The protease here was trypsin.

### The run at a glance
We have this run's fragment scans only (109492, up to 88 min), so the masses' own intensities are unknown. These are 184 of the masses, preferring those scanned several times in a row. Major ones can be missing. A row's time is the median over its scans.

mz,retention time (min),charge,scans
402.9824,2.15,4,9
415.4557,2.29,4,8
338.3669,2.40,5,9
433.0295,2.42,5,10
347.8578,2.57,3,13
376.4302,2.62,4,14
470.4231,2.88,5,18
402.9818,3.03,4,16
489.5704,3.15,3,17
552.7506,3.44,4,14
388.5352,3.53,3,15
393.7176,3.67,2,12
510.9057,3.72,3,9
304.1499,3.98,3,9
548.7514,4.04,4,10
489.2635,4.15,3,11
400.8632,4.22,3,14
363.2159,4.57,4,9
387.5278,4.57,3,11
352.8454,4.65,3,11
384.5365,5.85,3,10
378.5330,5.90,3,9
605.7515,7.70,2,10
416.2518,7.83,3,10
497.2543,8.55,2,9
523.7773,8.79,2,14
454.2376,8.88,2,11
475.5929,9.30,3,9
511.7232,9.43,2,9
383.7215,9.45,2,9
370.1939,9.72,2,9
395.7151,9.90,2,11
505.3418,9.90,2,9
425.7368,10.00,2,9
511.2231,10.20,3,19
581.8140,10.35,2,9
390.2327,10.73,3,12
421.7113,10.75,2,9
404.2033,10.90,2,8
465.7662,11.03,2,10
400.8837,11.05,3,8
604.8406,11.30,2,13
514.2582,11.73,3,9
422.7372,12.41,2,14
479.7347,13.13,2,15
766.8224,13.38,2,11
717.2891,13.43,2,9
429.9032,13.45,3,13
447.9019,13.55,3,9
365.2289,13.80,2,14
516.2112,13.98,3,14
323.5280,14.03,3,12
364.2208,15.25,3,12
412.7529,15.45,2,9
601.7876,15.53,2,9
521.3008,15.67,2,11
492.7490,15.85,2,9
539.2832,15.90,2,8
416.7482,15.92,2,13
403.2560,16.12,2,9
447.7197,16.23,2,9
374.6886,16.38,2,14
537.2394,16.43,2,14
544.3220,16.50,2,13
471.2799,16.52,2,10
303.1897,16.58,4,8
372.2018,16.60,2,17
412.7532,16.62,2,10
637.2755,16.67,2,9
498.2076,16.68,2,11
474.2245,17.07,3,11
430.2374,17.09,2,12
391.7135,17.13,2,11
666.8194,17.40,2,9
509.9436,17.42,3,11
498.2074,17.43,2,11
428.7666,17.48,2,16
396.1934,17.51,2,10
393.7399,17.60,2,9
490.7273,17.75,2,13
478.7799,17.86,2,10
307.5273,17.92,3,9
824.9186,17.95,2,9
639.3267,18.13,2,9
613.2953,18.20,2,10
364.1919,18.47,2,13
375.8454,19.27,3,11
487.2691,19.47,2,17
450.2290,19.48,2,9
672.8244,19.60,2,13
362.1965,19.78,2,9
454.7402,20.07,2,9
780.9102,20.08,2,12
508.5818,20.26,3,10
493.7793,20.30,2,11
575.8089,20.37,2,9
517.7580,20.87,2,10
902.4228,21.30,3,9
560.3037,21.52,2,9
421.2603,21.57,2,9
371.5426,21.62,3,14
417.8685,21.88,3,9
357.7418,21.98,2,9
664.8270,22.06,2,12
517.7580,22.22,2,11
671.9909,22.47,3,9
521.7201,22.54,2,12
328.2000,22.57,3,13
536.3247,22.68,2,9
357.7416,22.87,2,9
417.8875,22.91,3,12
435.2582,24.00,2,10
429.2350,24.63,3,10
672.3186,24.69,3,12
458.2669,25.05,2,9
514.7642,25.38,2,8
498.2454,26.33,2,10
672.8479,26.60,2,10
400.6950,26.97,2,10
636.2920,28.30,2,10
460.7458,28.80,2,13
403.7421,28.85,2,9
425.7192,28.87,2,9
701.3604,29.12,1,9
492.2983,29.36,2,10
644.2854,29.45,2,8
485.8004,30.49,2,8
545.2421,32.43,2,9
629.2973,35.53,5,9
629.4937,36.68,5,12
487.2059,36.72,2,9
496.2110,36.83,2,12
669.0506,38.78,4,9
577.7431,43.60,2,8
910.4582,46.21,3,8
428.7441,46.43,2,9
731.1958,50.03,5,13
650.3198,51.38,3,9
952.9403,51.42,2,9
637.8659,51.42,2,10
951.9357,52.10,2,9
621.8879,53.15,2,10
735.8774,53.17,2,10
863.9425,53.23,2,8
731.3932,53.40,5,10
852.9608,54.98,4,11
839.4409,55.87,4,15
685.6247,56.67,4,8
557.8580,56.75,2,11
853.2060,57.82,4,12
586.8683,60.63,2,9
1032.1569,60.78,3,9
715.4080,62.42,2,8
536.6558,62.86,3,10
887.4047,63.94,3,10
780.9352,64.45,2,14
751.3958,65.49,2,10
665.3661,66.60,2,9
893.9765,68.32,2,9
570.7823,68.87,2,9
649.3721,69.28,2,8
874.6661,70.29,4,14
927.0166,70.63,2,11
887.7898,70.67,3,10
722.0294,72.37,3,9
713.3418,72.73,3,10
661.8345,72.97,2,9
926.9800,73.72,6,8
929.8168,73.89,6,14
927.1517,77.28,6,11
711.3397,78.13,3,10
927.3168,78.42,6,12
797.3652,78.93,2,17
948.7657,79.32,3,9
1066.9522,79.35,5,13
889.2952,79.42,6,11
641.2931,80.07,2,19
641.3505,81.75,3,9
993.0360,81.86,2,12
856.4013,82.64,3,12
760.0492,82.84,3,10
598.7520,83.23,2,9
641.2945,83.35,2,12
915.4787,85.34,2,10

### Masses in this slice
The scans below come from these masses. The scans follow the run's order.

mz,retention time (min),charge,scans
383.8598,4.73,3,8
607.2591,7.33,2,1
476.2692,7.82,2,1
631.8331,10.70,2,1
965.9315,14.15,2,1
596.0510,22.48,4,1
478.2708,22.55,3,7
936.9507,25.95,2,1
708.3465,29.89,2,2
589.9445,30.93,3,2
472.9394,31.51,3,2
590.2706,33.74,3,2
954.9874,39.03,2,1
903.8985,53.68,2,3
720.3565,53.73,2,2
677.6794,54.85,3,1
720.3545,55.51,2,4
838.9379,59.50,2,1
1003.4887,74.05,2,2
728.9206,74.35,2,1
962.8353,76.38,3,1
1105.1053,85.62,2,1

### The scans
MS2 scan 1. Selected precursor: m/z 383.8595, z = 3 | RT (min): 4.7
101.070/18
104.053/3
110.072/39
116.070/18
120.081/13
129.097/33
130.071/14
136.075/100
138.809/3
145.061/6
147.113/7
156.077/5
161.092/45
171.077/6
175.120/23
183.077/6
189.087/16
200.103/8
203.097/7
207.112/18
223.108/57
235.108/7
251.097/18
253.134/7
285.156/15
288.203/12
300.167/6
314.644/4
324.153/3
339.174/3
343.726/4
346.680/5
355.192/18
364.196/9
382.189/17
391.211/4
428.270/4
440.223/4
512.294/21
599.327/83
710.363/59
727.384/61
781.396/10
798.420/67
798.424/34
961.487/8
Proposed peptide: TSYAQSSHIR
Assignment confidence: confident, 99%
Marked peaks:
- 101.070: imm(Q)
- 110.072: imm(H)
- 136.075: imm(Y)
- 161.092: a2
- 171.077: b2-18
- 175.120: y1
- 189.087: b2
- 200.103: internal AQ
- 207.112: internal YA-28
- 235.108: internal YA
- 288.203: y2
- 300.167: y5^2
- 324.153: a3
- 355.192: y6-18^2
- 364.196: y6^2
- 512.294: y4
- 599.327: y5
- 710.363: y6-17
- 727.384: y6
- 781.396: y7-17
- 798.420: y7
- 961.487: y8

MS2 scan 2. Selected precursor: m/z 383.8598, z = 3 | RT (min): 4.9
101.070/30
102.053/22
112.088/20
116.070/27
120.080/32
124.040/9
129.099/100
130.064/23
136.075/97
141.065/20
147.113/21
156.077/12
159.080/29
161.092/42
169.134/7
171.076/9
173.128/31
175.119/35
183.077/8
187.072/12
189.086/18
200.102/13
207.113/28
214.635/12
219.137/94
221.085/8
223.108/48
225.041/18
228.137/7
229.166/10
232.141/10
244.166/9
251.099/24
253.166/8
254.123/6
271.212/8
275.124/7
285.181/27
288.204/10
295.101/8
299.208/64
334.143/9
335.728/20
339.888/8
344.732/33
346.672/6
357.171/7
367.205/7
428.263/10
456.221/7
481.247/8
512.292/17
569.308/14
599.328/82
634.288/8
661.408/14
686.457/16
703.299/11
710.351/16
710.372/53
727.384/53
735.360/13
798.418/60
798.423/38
Same precursor as scan 1 and at about the same time. Shared peaks include that scan's b2, y1, y2, y4, y5, y6 and y7.
Proposed peptide: TSYAQSSHIR
Assignment confidence: confident, 99%
Marked peaks:
- 101.070: imm(Q)
- 112.088: imm(R-17)
- 136.075: imm(Y)
- 161.092: a2
- 171.076: b2-18
- 175.119: y1
- 189.086: b2
- 288.204: y2
- 334.143: b3-18
- 481.247: y8^2
- 512.292: y4
- 599.328: y5
- 710.351: y6-17
- 727.384: y6
- 798.423: y7

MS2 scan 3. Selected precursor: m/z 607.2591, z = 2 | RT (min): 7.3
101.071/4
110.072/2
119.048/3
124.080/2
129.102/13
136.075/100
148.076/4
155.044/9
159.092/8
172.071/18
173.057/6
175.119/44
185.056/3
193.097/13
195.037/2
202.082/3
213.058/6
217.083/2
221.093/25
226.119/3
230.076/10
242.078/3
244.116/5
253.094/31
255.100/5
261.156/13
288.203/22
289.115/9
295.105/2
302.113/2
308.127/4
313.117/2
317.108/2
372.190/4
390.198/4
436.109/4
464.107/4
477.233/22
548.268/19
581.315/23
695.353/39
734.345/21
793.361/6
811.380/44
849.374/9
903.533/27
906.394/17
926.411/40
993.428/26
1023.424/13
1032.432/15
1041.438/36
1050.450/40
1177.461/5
Proposed peptide: YGSGDWASENK
Assignment confidence: confident, 99%
Marked peaks:
- 129.102: y1-18
- 136.075: imm(Y)
- 159.092: imm(W)
- 173.057: internal GD
- 193.097: a2
- 202.082: internal GSG
- 217.083: internal SE
- 221.093: b2
- 261.156: y2
- 302.113: internal DW
- 308.127: b3
- 317.108: internal GSGD
- 372.190: y3-18
- 390.198: y3
- 477.233: y4
- 548.268: y5
- 734.345: y6
- 849.374: y7
- 906.394: y8
- 993.428: y9
- 1032.432: y10-18
- 1050.450: y10

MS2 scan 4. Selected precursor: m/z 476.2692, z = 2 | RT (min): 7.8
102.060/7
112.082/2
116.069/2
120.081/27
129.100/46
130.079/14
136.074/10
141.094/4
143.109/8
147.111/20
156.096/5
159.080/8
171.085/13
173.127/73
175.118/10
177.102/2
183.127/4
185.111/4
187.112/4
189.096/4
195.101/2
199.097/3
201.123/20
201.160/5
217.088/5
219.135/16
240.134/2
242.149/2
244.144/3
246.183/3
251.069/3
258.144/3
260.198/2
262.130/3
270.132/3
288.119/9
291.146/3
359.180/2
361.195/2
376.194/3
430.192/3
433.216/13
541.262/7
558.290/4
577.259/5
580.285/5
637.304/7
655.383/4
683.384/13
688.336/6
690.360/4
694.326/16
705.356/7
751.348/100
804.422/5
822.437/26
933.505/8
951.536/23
Proposed peptide: KSDLNFVK isolated at M+1
Assignment confidence: probable, 95%
Marked peaks:
- 120.081: imm(F)
- 147.111: y1
- 246.183: y2
- 541.262: b5-17
- 558.290: b5
- 688.336: b6-17
- 705.356: b6
- 804.422: b7
- 822.437: y7

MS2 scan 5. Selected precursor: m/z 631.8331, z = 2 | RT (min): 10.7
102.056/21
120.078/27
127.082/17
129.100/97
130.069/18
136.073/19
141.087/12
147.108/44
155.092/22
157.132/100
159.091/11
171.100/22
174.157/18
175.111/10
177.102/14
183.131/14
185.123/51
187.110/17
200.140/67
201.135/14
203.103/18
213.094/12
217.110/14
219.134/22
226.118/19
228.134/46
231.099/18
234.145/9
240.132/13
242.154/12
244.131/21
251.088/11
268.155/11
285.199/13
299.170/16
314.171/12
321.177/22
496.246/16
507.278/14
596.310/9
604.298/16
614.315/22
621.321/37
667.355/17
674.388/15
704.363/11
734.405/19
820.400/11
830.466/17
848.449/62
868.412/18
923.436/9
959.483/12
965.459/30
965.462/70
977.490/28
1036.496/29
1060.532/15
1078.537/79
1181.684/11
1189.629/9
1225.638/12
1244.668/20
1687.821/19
Proposed peptide: AITENLNSVSSK
Assignment confidence: confident, 99%
Marked peaks:
- 102.056: imm(E)
- 157.132: a2
- 234.145: y2
- 321.177: y3
- 507.278: y5
- 596.310: y11^2
- 604.298: y6-17
- 621.321: y6
- 734.405: y7
- 848.449: y8
- 959.483: y9-18
- 977.490: y9
- 1060.532: y10-18
- 1078.537: y10

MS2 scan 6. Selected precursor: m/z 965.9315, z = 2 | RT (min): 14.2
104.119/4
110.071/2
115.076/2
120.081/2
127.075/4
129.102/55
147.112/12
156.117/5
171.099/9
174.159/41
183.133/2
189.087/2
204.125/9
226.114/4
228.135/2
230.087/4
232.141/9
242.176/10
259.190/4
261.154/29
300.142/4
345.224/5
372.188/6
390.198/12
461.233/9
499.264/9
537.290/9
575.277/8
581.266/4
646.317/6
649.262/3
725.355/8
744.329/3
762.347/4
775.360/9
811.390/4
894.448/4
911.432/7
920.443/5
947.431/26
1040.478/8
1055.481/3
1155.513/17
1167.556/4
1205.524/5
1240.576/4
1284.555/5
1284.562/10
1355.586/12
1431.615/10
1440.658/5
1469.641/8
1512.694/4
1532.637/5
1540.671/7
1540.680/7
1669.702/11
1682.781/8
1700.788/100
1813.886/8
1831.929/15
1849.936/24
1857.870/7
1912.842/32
Proposed peptide: NDIRPEWEDEANAEGGK isolated at M+1
Assignment confidence: confident, 99%
Marked peaks:
- 129.102: y1-18
- 147.112: y1
- 261.154: y3
- 372.188: y4-18
- 390.198: y4
- 461.233: y5
- 499.264: b4
- 575.277: y6
- 646.317: y7
- 725.355: b6
- 775.360: y8
- 911.432: b7
- 1040.478: b8
- 1155.513: b9
- 1205.524: y11
- 1284.555: b10
- 1355.586: b11
- 1431.615: y13
- 1469.641: b12
- 1540.671: b13
- 1669.702: b14
- 1682.781: y15-18
- 1700.788: y15

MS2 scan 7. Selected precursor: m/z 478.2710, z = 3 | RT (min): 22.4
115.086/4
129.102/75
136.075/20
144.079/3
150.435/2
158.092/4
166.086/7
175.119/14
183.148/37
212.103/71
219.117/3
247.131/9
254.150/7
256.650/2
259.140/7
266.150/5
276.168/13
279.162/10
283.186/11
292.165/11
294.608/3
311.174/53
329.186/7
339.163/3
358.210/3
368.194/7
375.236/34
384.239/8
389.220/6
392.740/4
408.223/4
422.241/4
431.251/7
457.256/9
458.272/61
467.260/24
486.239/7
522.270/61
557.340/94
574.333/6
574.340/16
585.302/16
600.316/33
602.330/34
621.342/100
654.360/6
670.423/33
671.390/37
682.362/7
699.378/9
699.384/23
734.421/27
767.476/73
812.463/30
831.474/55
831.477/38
Proposed peptide: YKPNVPIVM[+15.9949]VTR
Assignment confidence: confident, 98%
Marked peaks:
- 136.075: imm(Y)
- 158.092: y1-17
- 175.119: y1
- 212.103: internal PN
- 259.140: y2-17
- 276.168: y2
- 292.165: b2
- 311.174: y5^2
- 358.210: y3-17
- 375.236: y3
- 389.220: b3
- 408.223: internal PNVP
- 457.256: y8-17^2
- 458.272: y4-64
- 486.239: b4-17
- 522.270: y4
- 557.340: y5-64
- 574.333: a5
- 585.302: b5-17
- 602.330: b5
- 621.342: y5
- 670.423: y6-64
- 671.390: a6
- 682.362: b6-17
- 699.384: b6
- 734.421: y6
- 767.476: y7-64
- 812.463: b7
- 831.477: y7

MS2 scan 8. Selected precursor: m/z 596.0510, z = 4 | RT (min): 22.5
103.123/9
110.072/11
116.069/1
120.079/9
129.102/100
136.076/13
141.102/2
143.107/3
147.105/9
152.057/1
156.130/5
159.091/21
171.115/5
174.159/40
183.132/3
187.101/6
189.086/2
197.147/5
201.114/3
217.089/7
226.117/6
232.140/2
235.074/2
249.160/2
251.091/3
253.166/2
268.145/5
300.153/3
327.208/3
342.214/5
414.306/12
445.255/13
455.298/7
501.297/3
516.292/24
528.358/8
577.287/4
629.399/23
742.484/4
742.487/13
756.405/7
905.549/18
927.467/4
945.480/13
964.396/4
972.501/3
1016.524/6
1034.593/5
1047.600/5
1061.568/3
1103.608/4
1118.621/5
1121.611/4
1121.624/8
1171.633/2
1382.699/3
Proposed peptide: KNVLWDENNM[+15.9949]SEYLTNPK[+42.0470]K
Assignment confidence: likely, 80%
Alternative assignments: KNVLWDENNM[+15.9949]SEYLTNPKK[+42.0470], unlikely, 5%
Localization is not certain.
Marked peaks for the leading candidate:
- 129.102: y1-18
- 136.076: imm(Y)
- 159.091: imm(W)
- 226.117: b2-17
- 342.214: b3
- 414.306: y3
- 455.298: b4
- 629.399: y5
- 742.484: y6
- 756.405: b6
- 905.549: y7
- 1034.593: y8
- 1103.608: y9-18
- 1121.624: y9
- 1382.699: y11

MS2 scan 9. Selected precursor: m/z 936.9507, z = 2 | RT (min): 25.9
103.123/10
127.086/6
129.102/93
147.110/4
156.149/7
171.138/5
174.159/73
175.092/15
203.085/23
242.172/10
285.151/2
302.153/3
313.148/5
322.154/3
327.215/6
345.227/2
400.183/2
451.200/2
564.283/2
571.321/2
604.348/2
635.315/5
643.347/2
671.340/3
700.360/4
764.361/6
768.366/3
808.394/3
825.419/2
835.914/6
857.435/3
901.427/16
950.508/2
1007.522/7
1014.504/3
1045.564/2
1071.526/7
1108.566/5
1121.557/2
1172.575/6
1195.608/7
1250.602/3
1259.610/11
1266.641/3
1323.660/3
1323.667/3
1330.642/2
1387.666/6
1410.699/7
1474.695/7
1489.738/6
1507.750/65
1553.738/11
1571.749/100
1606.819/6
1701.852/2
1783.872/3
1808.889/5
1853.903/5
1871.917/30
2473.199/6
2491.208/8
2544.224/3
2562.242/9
Proposed peptide: AMVPSGASTGIHEALEM[+15.9949]R
Assignment confidence: confident, 99%
Marked peaks:
- 175.092: a2
- 203.085: b2
- 302.153: b3
- 313.148: internal PSGA
- 322.154: y2
- 400.183: internal PSGAS
- 451.200: y3
- 564.283: y4
- 571.321: y5-64
- 635.315: y5
- 700.360: y6-64
- 764.361: y6
- 835.914: y16^2
- 901.427: y7
- 950.508: y8-64
- 1007.522: y9-64
- 1014.504: y8
- 1071.526: y9
- 1172.575: y10
- 1195.608: y11-64
- 1259.610: y11
- 1266.641: y12-64
- 1323.667: y13-64
- 1330.642: y12
- 1387.666: y13
- 1410.699: y14-64
- 1474.695: y14
- 1507.750: y15-64
- 1553.738: y15-18
- 1571.749: y15
- 1606.819: y16-64

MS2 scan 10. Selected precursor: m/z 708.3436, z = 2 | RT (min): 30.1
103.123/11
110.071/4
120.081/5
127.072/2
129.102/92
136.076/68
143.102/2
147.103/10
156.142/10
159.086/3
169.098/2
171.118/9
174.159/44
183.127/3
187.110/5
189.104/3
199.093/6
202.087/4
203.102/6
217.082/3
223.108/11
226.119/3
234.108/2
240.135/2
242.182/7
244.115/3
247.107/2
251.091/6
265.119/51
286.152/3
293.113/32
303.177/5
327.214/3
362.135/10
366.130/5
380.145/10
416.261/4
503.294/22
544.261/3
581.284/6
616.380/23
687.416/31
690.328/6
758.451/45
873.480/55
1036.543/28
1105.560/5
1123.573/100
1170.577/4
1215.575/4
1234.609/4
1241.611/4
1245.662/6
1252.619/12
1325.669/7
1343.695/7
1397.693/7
Proposed peptide: YESYDAALSLQR
Assignment confidence: confident, 99%
Marked peaks:
- 136.076: imm(Y)
- 217.082: internal ES
- 265.119: a2
- 286.152: y2-17
- 293.113: b2
- 303.177: y2
- 362.135: b3-18
- 366.130: internal SYD
- 380.145: b3
- 416.261: y3
- 503.294: y4
- 616.380: y5
- 687.416: y6
- 758.451: y7
- 873.480: y8
- 1036.543: y9
- 1105.560: y10-18
- 1123.573: y10
- 1234.609: y11-18
- 1252.619: y11

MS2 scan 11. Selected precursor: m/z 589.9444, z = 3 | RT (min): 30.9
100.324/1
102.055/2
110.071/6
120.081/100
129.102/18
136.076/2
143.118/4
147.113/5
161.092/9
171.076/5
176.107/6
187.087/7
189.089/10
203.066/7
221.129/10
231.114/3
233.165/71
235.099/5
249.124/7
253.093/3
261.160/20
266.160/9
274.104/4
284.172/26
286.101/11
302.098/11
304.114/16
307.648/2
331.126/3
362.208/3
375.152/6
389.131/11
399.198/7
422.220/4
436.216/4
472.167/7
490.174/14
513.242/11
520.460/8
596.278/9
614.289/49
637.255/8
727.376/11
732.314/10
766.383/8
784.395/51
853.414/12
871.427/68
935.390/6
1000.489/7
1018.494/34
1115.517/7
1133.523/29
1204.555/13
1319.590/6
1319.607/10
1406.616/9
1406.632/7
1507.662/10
Proposed peptide: IFTSDADFSGITNDHK
Assignment confidence: confident, 99%
Marked peaks:
- 110.071: imm(H)
- 120.081: imm(F)
- 129.102: y1-18
- 147.113: y1
- 203.066: internal SD
- 221.129: internal FT-28
- 231.114: internal FT-18
- 233.165: a2
- 249.124: internal FT
- 253.093: internal DH
- 261.160: b2
- 266.160: y2-18
- 274.104: internal SDA
- 284.172: y2
- 286.101: internal TSD-18
- 302.098: internal DAD
- 304.114: internal TSD
- 307.648: y5^2
- 331.126: internal TND
- 362.208: b3
- 375.152: internal TSDA
- 389.131: internal SDAD
- 399.198: y3
- 436.216: y8^2
- 513.242: y4
- 596.278: y5-18
- 614.289: y5
- 727.376: y6
- 732.314: b7-18
- 766.383: y7-18
- 784.395: y7
- 853.414: y8-18
- 871.427: y8
- 1000.489: y9-18
- 1018.494: y9
- 1115.517: y10-18
- 1133.523: y10
- 1204.555: y11
- 1319.590: y12
- 1406.616: y13
- 1507.662: y14

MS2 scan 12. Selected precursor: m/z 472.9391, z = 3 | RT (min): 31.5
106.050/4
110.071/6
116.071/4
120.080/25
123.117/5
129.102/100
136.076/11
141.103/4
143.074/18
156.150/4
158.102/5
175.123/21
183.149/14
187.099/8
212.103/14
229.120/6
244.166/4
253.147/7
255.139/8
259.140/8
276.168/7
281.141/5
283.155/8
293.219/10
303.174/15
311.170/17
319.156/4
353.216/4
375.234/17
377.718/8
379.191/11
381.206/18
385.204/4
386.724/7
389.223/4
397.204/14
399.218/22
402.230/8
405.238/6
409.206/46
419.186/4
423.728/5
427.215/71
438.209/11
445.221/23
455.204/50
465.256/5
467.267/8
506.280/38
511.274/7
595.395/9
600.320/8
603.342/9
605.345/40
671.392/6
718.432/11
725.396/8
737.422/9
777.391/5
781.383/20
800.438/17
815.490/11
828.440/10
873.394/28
Compared with scan 7, this peptide measures about 16.00 Da lighter. Recurring here: that scan's b3, y1, y2 and y3. Moved by the same mass, divided by the ion's charge: that scan's y4 to 506.280, y5 to 605.345, y5^2 to 303.174, y6 to 718.432, y7 to 815.490.
Proposed peptide: YKPNVPIVMVTR
Assignment confidence: confident, 99%
Marked peaks:
- 136.076: imm(Y)
- 175.123: y1
- 259.140: y2-17
- 276.168: y2
- 303.174: y5^2
- 375.234: y3
- 389.223: b3
- 467.267: precursor-17^3
- 506.280: y4
- 605.345: y5
- 718.432: y6
- 815.490: y7

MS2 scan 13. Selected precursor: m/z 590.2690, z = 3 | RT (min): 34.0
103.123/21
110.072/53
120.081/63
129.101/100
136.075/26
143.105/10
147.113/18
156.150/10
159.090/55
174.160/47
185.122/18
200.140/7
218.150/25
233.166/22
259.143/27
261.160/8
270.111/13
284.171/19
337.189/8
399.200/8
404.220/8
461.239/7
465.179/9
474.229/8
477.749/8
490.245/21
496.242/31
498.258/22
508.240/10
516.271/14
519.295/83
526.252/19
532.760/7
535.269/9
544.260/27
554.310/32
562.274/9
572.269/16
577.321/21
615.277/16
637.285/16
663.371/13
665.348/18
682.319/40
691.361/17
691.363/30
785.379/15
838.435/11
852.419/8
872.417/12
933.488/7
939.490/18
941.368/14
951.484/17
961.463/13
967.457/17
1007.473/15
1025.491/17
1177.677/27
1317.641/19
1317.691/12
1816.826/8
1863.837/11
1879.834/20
Proposed peptide: IFTSDADFSGITDDHK
Assignment confidence: probable, 85%
Alternative assignments: anything else, unlikely, 15%
Marked peaks:
- 110.072: imm(H)
- 120.081: imm(F)
- 129.101: y1-18
- 147.113: y1
- 233.166: a2
- 261.160: b2
- 284.171: y2
- 399.200: y3
- 615.277: y5
- 785.379: y7
- 872.417: y8

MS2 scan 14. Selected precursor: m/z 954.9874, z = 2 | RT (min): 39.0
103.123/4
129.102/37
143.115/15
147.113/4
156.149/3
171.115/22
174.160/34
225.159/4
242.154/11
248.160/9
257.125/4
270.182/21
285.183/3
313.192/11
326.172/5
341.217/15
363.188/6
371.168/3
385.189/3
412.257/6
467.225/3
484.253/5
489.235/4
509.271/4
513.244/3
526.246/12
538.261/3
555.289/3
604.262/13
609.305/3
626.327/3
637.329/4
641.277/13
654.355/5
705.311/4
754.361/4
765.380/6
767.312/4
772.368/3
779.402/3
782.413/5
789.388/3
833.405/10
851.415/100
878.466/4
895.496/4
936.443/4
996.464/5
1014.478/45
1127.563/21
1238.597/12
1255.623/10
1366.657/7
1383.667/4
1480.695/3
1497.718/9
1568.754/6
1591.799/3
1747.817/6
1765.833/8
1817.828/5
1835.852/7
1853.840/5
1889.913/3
Proposed peptide: AVVAANQQLYPLDYDTK
Assignment confidence: confident, 99%
Marked peaks:
- 129.102: y1-18
- 143.115: a2
- 147.113: y1
- 171.115: b2
- 248.160: y2
- 257.125: internal QQ
- 270.182: b3
- 326.172: internal PLD
- 341.217: b4
- 363.188: y3
- 371.168: internal NQQ
- 412.257: b5
- 484.253: internal NQQL
- 489.235: internal YPLD
- 509.271: b6-17
- 526.246: y4
- 604.262: internal PLDYD
- 637.329: b7-17
- 641.277: y5
- 654.355: b7
- 705.311: internal PLDYDT
- 754.361: y6
- 765.380: b8-17
- 782.413: b8
- 833.405: y7-18
- 851.415: y7
- 878.466: b9-17
- 895.496: b9
- 996.464: y8-18
- 1014.478: y8
- 1127.563: y9
- 1238.597: y10-17
- 1255.623: y10
- 1366.657: y11-17
- 1383.667: y11
- 1480.695: y12-17
- 1497.718: y12
- 1568.754: y13

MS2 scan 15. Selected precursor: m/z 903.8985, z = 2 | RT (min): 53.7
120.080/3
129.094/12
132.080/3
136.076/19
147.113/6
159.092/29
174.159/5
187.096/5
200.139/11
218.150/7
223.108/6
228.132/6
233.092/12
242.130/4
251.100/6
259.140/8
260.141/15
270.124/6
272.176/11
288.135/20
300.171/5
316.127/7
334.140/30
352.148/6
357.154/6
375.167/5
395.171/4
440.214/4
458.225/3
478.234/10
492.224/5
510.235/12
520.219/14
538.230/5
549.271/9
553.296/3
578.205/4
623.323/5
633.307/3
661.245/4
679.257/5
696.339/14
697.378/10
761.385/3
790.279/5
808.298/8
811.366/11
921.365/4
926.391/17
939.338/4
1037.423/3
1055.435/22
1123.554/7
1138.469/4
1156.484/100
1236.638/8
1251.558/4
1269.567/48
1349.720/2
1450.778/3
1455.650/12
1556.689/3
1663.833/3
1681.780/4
Proposed peptide: YSTWITEDDFAEMAK
Assignment confidence: confident, 99%
Marked peaks:
- 120.080: imm(F)
- 136.076: imm(Y)
- 147.113: y1
- 159.092: imm(W)
- 200.139: y2-18
- 218.150: y2
- 223.108: a2
- 233.092: b2-18
- 251.100: b2
- 260.141: internal TW-28
- 270.124: internal TW-18
- 272.176: internal WI-28
- 288.135: internal TW
- 300.171: internal WI
- 334.140: b3-18
- 352.148: b3
- 357.154: internal STW-18
- 375.167: internal STW
- 478.234: y4
- 510.235: a4
- 520.219: b4-18
- 538.230: b4
- 549.271: y5
- 633.307: b5-18
- 696.339: y6
- 811.366: y7
- 926.391: y8
- 1037.423: y9-18
- 1055.435: y9
- 1138.469: y10-18
- 1156.484: y10
- 1251.558: y11-18
- 1269.567: y11
- 1455.650: y12
- 1556.689: y13

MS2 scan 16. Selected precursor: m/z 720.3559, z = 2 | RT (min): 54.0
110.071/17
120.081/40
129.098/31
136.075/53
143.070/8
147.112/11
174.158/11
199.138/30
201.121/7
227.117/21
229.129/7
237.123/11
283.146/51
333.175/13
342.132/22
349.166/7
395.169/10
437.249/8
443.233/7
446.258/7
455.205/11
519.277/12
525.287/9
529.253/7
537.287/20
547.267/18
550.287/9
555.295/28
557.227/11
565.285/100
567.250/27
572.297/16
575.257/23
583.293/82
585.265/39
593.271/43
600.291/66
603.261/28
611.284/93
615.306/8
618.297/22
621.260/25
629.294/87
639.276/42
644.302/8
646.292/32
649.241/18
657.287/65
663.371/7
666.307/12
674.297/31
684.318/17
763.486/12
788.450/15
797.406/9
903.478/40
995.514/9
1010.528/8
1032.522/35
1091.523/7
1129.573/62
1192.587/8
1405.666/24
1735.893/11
Proposed peptide: YFPEDLASAIADK
Assignment confidence: confident, 99%
Marked peaks:
- 120.081: imm(F)
- 136.075: imm(Y)
- 147.112: y1
- 283.146: a2
- 333.175: y3
- 443.233: y9-18^2
- 446.258: y4
- 565.285: y11^2
- 788.450: y8
- 903.478: y9
- 1032.522: y10
- 1129.573: y11

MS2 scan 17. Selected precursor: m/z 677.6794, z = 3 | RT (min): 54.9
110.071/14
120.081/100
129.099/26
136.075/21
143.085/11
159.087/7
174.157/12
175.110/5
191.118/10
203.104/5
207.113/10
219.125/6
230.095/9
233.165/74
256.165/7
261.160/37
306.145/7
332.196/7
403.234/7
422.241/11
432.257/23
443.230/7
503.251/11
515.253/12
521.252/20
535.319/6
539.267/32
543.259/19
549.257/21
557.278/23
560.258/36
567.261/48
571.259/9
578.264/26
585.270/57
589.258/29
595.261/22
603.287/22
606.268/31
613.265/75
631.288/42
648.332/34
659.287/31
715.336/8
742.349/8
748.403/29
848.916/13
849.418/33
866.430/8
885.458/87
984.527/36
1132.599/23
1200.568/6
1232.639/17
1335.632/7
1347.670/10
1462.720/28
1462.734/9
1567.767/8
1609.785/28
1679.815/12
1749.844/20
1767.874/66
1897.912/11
Proposed peptide: no peptide assigned

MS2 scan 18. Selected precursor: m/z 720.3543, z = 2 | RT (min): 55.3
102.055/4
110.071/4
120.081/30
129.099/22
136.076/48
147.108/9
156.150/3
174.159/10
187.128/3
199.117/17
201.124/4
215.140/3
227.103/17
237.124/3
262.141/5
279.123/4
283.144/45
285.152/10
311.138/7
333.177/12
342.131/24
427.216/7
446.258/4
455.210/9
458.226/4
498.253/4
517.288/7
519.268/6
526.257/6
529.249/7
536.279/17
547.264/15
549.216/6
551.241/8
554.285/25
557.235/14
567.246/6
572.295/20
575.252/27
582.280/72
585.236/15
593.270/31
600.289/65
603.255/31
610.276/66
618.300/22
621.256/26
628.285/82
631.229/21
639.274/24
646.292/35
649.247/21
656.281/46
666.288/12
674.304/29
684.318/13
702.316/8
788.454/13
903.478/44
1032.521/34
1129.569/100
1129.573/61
Same precursor as scan 16. The peaks in common include scan 16's y3, y4, y8, y9, y10 and y11.
Proposed peptide: YFPEDLASAIADK
Assignment confidence: confident, 99%
Marked peaks:
- 102.055: imm(E)
- 120.081: imm(F)
- 136.076: imm(Y)
- 262.141: y2
- 283.144: a2
- 311.138: b2
- 333.177: y3
- 342.131: internal PED
- 446.258: y4
- 517.288: y5
- 788.454: y8
- 903.478: y9
- 1032.521: y10
- 1129.573: y11

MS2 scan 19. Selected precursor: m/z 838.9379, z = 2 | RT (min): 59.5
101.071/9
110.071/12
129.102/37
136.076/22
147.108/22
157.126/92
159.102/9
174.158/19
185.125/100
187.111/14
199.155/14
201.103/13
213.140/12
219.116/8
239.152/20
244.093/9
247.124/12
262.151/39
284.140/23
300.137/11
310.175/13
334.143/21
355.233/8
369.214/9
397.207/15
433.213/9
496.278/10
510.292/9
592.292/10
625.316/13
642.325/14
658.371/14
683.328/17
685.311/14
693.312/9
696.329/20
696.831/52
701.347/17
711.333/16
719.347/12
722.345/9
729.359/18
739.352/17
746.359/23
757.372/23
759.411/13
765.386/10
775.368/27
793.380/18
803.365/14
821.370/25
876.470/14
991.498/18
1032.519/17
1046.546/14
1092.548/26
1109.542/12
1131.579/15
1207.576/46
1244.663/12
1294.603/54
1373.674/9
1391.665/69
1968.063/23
Proposed peptide: SVM[+15.9949]VLVNYIYFNAK
Assignment confidence: probable, 85%
Alternative assignments: anything else, unlikely, 15%
Marked peaks:
- 129.102: y1-18
- 136.076: imm(Y)
- 187.111: b2
- 334.143: b3
- 369.214: b4-64
- 433.213: b4
- 642.325: y5
- 759.411: b7
- 1032.519: y8
- 1131.579: y9
- 1244.663: y10

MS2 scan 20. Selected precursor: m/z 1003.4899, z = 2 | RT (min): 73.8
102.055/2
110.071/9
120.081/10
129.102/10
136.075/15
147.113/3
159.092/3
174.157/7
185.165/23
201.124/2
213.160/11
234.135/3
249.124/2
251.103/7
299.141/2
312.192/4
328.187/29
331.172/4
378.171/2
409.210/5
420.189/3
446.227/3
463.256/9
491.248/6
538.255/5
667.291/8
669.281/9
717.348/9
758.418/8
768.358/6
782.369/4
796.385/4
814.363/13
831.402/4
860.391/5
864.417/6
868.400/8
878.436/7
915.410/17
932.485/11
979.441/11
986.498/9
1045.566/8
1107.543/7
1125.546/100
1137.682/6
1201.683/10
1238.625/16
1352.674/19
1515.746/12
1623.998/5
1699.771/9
Proposed peptide: VIDYYNLPLTFEEFDK
Assignment confidence: confident, 99%
Marked peaks:
- 102.055: imm(E)
- 120.081: imm(F)
- 129.102: y1-18
- 136.075: imm(Y)
- 147.113: y1
- 185.165: a2
- 213.160: b2
- 249.124: internal TF
- 312.192: internal PLT
- 328.187: b3
- 409.210: y3
- 463.256: a4
- 491.248: b4
- 538.255: y4
- 667.291: y5
- 717.348: internal PLTFEE
- 768.358: b6
- 814.363: y6
- 864.417: b7-17
- 915.410: y7
- 1107.543: y9-18
- 1125.546: y9
- 1238.625: y10
- 1352.674: y11
- 1515.746: y12

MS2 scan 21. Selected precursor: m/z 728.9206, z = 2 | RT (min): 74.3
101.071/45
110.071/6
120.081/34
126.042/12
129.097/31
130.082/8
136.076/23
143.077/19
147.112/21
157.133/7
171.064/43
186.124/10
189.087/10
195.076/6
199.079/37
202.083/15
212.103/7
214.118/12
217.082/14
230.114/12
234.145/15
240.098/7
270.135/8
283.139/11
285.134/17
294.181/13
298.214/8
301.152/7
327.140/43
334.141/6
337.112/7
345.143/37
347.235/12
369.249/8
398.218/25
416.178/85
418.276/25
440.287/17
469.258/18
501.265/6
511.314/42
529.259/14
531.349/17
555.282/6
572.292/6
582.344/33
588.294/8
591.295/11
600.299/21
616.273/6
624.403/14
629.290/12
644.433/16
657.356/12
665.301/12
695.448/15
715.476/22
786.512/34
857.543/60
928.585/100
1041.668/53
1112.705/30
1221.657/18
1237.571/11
Proposed peptide: DTQALAAAALLALSK
Assignment confidence: confident, 99%
Marked peaks:
- 101.071: imm(Q)
- 147.112: y1
- 189.087: a2
- 212.103: internal TQ-18
- 214.118: internal AAA
- 217.082: b2
- 230.114: internal TQ
- 234.145: y2
- 283.139: internal TQA-18
- 298.214: internal ALL
- 301.152: internal TQA
- 345.143: b3
- 347.235: y3
- 369.249: internal AALL
- 416.178: b4
- 501.265: a5
- 529.259: b5
- 531.349: y5
- 600.299: b6
- 644.433: y6
- 715.476: y7
- 786.512: y8
- 857.543: y9
- 928.585: y10
- 1041.668: y11
- 1112.705: y12

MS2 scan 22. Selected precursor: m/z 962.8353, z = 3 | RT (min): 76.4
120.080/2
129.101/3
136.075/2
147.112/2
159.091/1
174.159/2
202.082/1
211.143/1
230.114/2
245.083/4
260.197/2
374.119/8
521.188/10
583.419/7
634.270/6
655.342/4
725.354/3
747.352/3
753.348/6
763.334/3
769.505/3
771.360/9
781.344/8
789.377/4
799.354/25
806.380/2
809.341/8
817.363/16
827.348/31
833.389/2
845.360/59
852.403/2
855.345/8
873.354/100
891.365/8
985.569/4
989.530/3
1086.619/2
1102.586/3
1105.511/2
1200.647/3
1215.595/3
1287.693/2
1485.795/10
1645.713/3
Proposed peptide: [+42.0106]-SDEFIIKPENVSPTSNTSEWPLLLK
Assignment confidence: confident, 99%
Marked peaks:
- 120.080: imm(F)
- 129.101: y1-18
- 147.112: y1
- 159.091: imm(W)
- 260.197: y2
- 374.119: b3
- 521.188: b4
- 583.419: y5
- 634.270: b5
- 747.352: b6
- 769.505: y6
- 985.569: y8
- 1086.619: y9
- 1200.647: y10
- 1215.595: b10
- 1287.693: y11
- 1485.795: y13

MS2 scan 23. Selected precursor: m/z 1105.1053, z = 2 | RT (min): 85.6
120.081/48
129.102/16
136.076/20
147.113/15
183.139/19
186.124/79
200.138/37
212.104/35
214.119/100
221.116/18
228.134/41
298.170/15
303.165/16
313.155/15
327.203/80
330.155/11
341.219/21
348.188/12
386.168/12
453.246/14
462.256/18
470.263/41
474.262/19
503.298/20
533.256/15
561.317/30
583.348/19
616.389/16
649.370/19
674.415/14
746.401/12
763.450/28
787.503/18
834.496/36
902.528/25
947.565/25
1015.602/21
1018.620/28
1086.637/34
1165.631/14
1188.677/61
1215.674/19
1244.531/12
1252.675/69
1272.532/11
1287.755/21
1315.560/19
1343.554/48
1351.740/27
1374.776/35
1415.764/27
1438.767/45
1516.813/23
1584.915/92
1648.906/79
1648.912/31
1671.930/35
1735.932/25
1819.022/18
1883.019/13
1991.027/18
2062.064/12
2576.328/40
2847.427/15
Proposed peptide: NVIFSPLSVSM[+15.9949]ALAFLSLGAR
Assignment confidence: confident, 99%
Marked peaks:
- 120.081: imm(F)
- 186.124: a2
- 214.119: b2
- 327.203: b3
- 503.298: y5
- 616.389: y6
- 763.450: y7
- 834.496: y8
- 947.565: y9
- 1018.620: y10
- 1165.631: y11
- 1188.677: y12-64
- 1252.675: y12
- 1351.740: y13
- 1374.776: y14-64
- 1438.767: y14
- 1584.915: y16-64
- 1648.912: y16
- 1735.932: y17
- 1819.022: y18-64
- 1883.019: y18

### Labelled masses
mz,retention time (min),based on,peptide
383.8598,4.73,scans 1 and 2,TSYAQSSHIR
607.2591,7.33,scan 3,YGSGDWASENK
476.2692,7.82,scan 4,KSDLNFVK isolated at M+1
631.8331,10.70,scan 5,AITENLNSVSSK
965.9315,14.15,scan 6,NDIRPEWEDEANAEGGK isolated at M+1
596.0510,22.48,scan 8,KNVLWDENNM[+15.9949]SEYLTNPK[+42.0470]K (site uncertain)
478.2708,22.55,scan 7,YKPNVPIVM[+15.9949]VTR
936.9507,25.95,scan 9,AMVPSGASTGIHEALEM[+15.9949]R
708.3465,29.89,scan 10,YESYDAALSLQR
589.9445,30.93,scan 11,IFTSDADFSGITNDHK
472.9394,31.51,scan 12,YKPNVPIVMVTR
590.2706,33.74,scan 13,IFTSDADFSGITDDHK
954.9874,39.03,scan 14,AVVAANQQLYPLDYDTK
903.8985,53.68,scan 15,YSTWITEDDFAEMAK
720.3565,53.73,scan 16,YFPEDLASAIADK
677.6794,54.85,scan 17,no label
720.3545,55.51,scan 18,YFPEDLASAIADK
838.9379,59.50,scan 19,SVM[+15.9949]VLVNYIYFNAK
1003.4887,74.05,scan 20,VIDYYNLPLTFEEFDK
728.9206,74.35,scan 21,DTQALAAAALLALSK
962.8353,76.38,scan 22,[+42.0106]-SDEFIIKPENVSPTSNTSEWPLLLK
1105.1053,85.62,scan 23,NVIFSPLSVSM[+15.9949]ALAFLSLGAR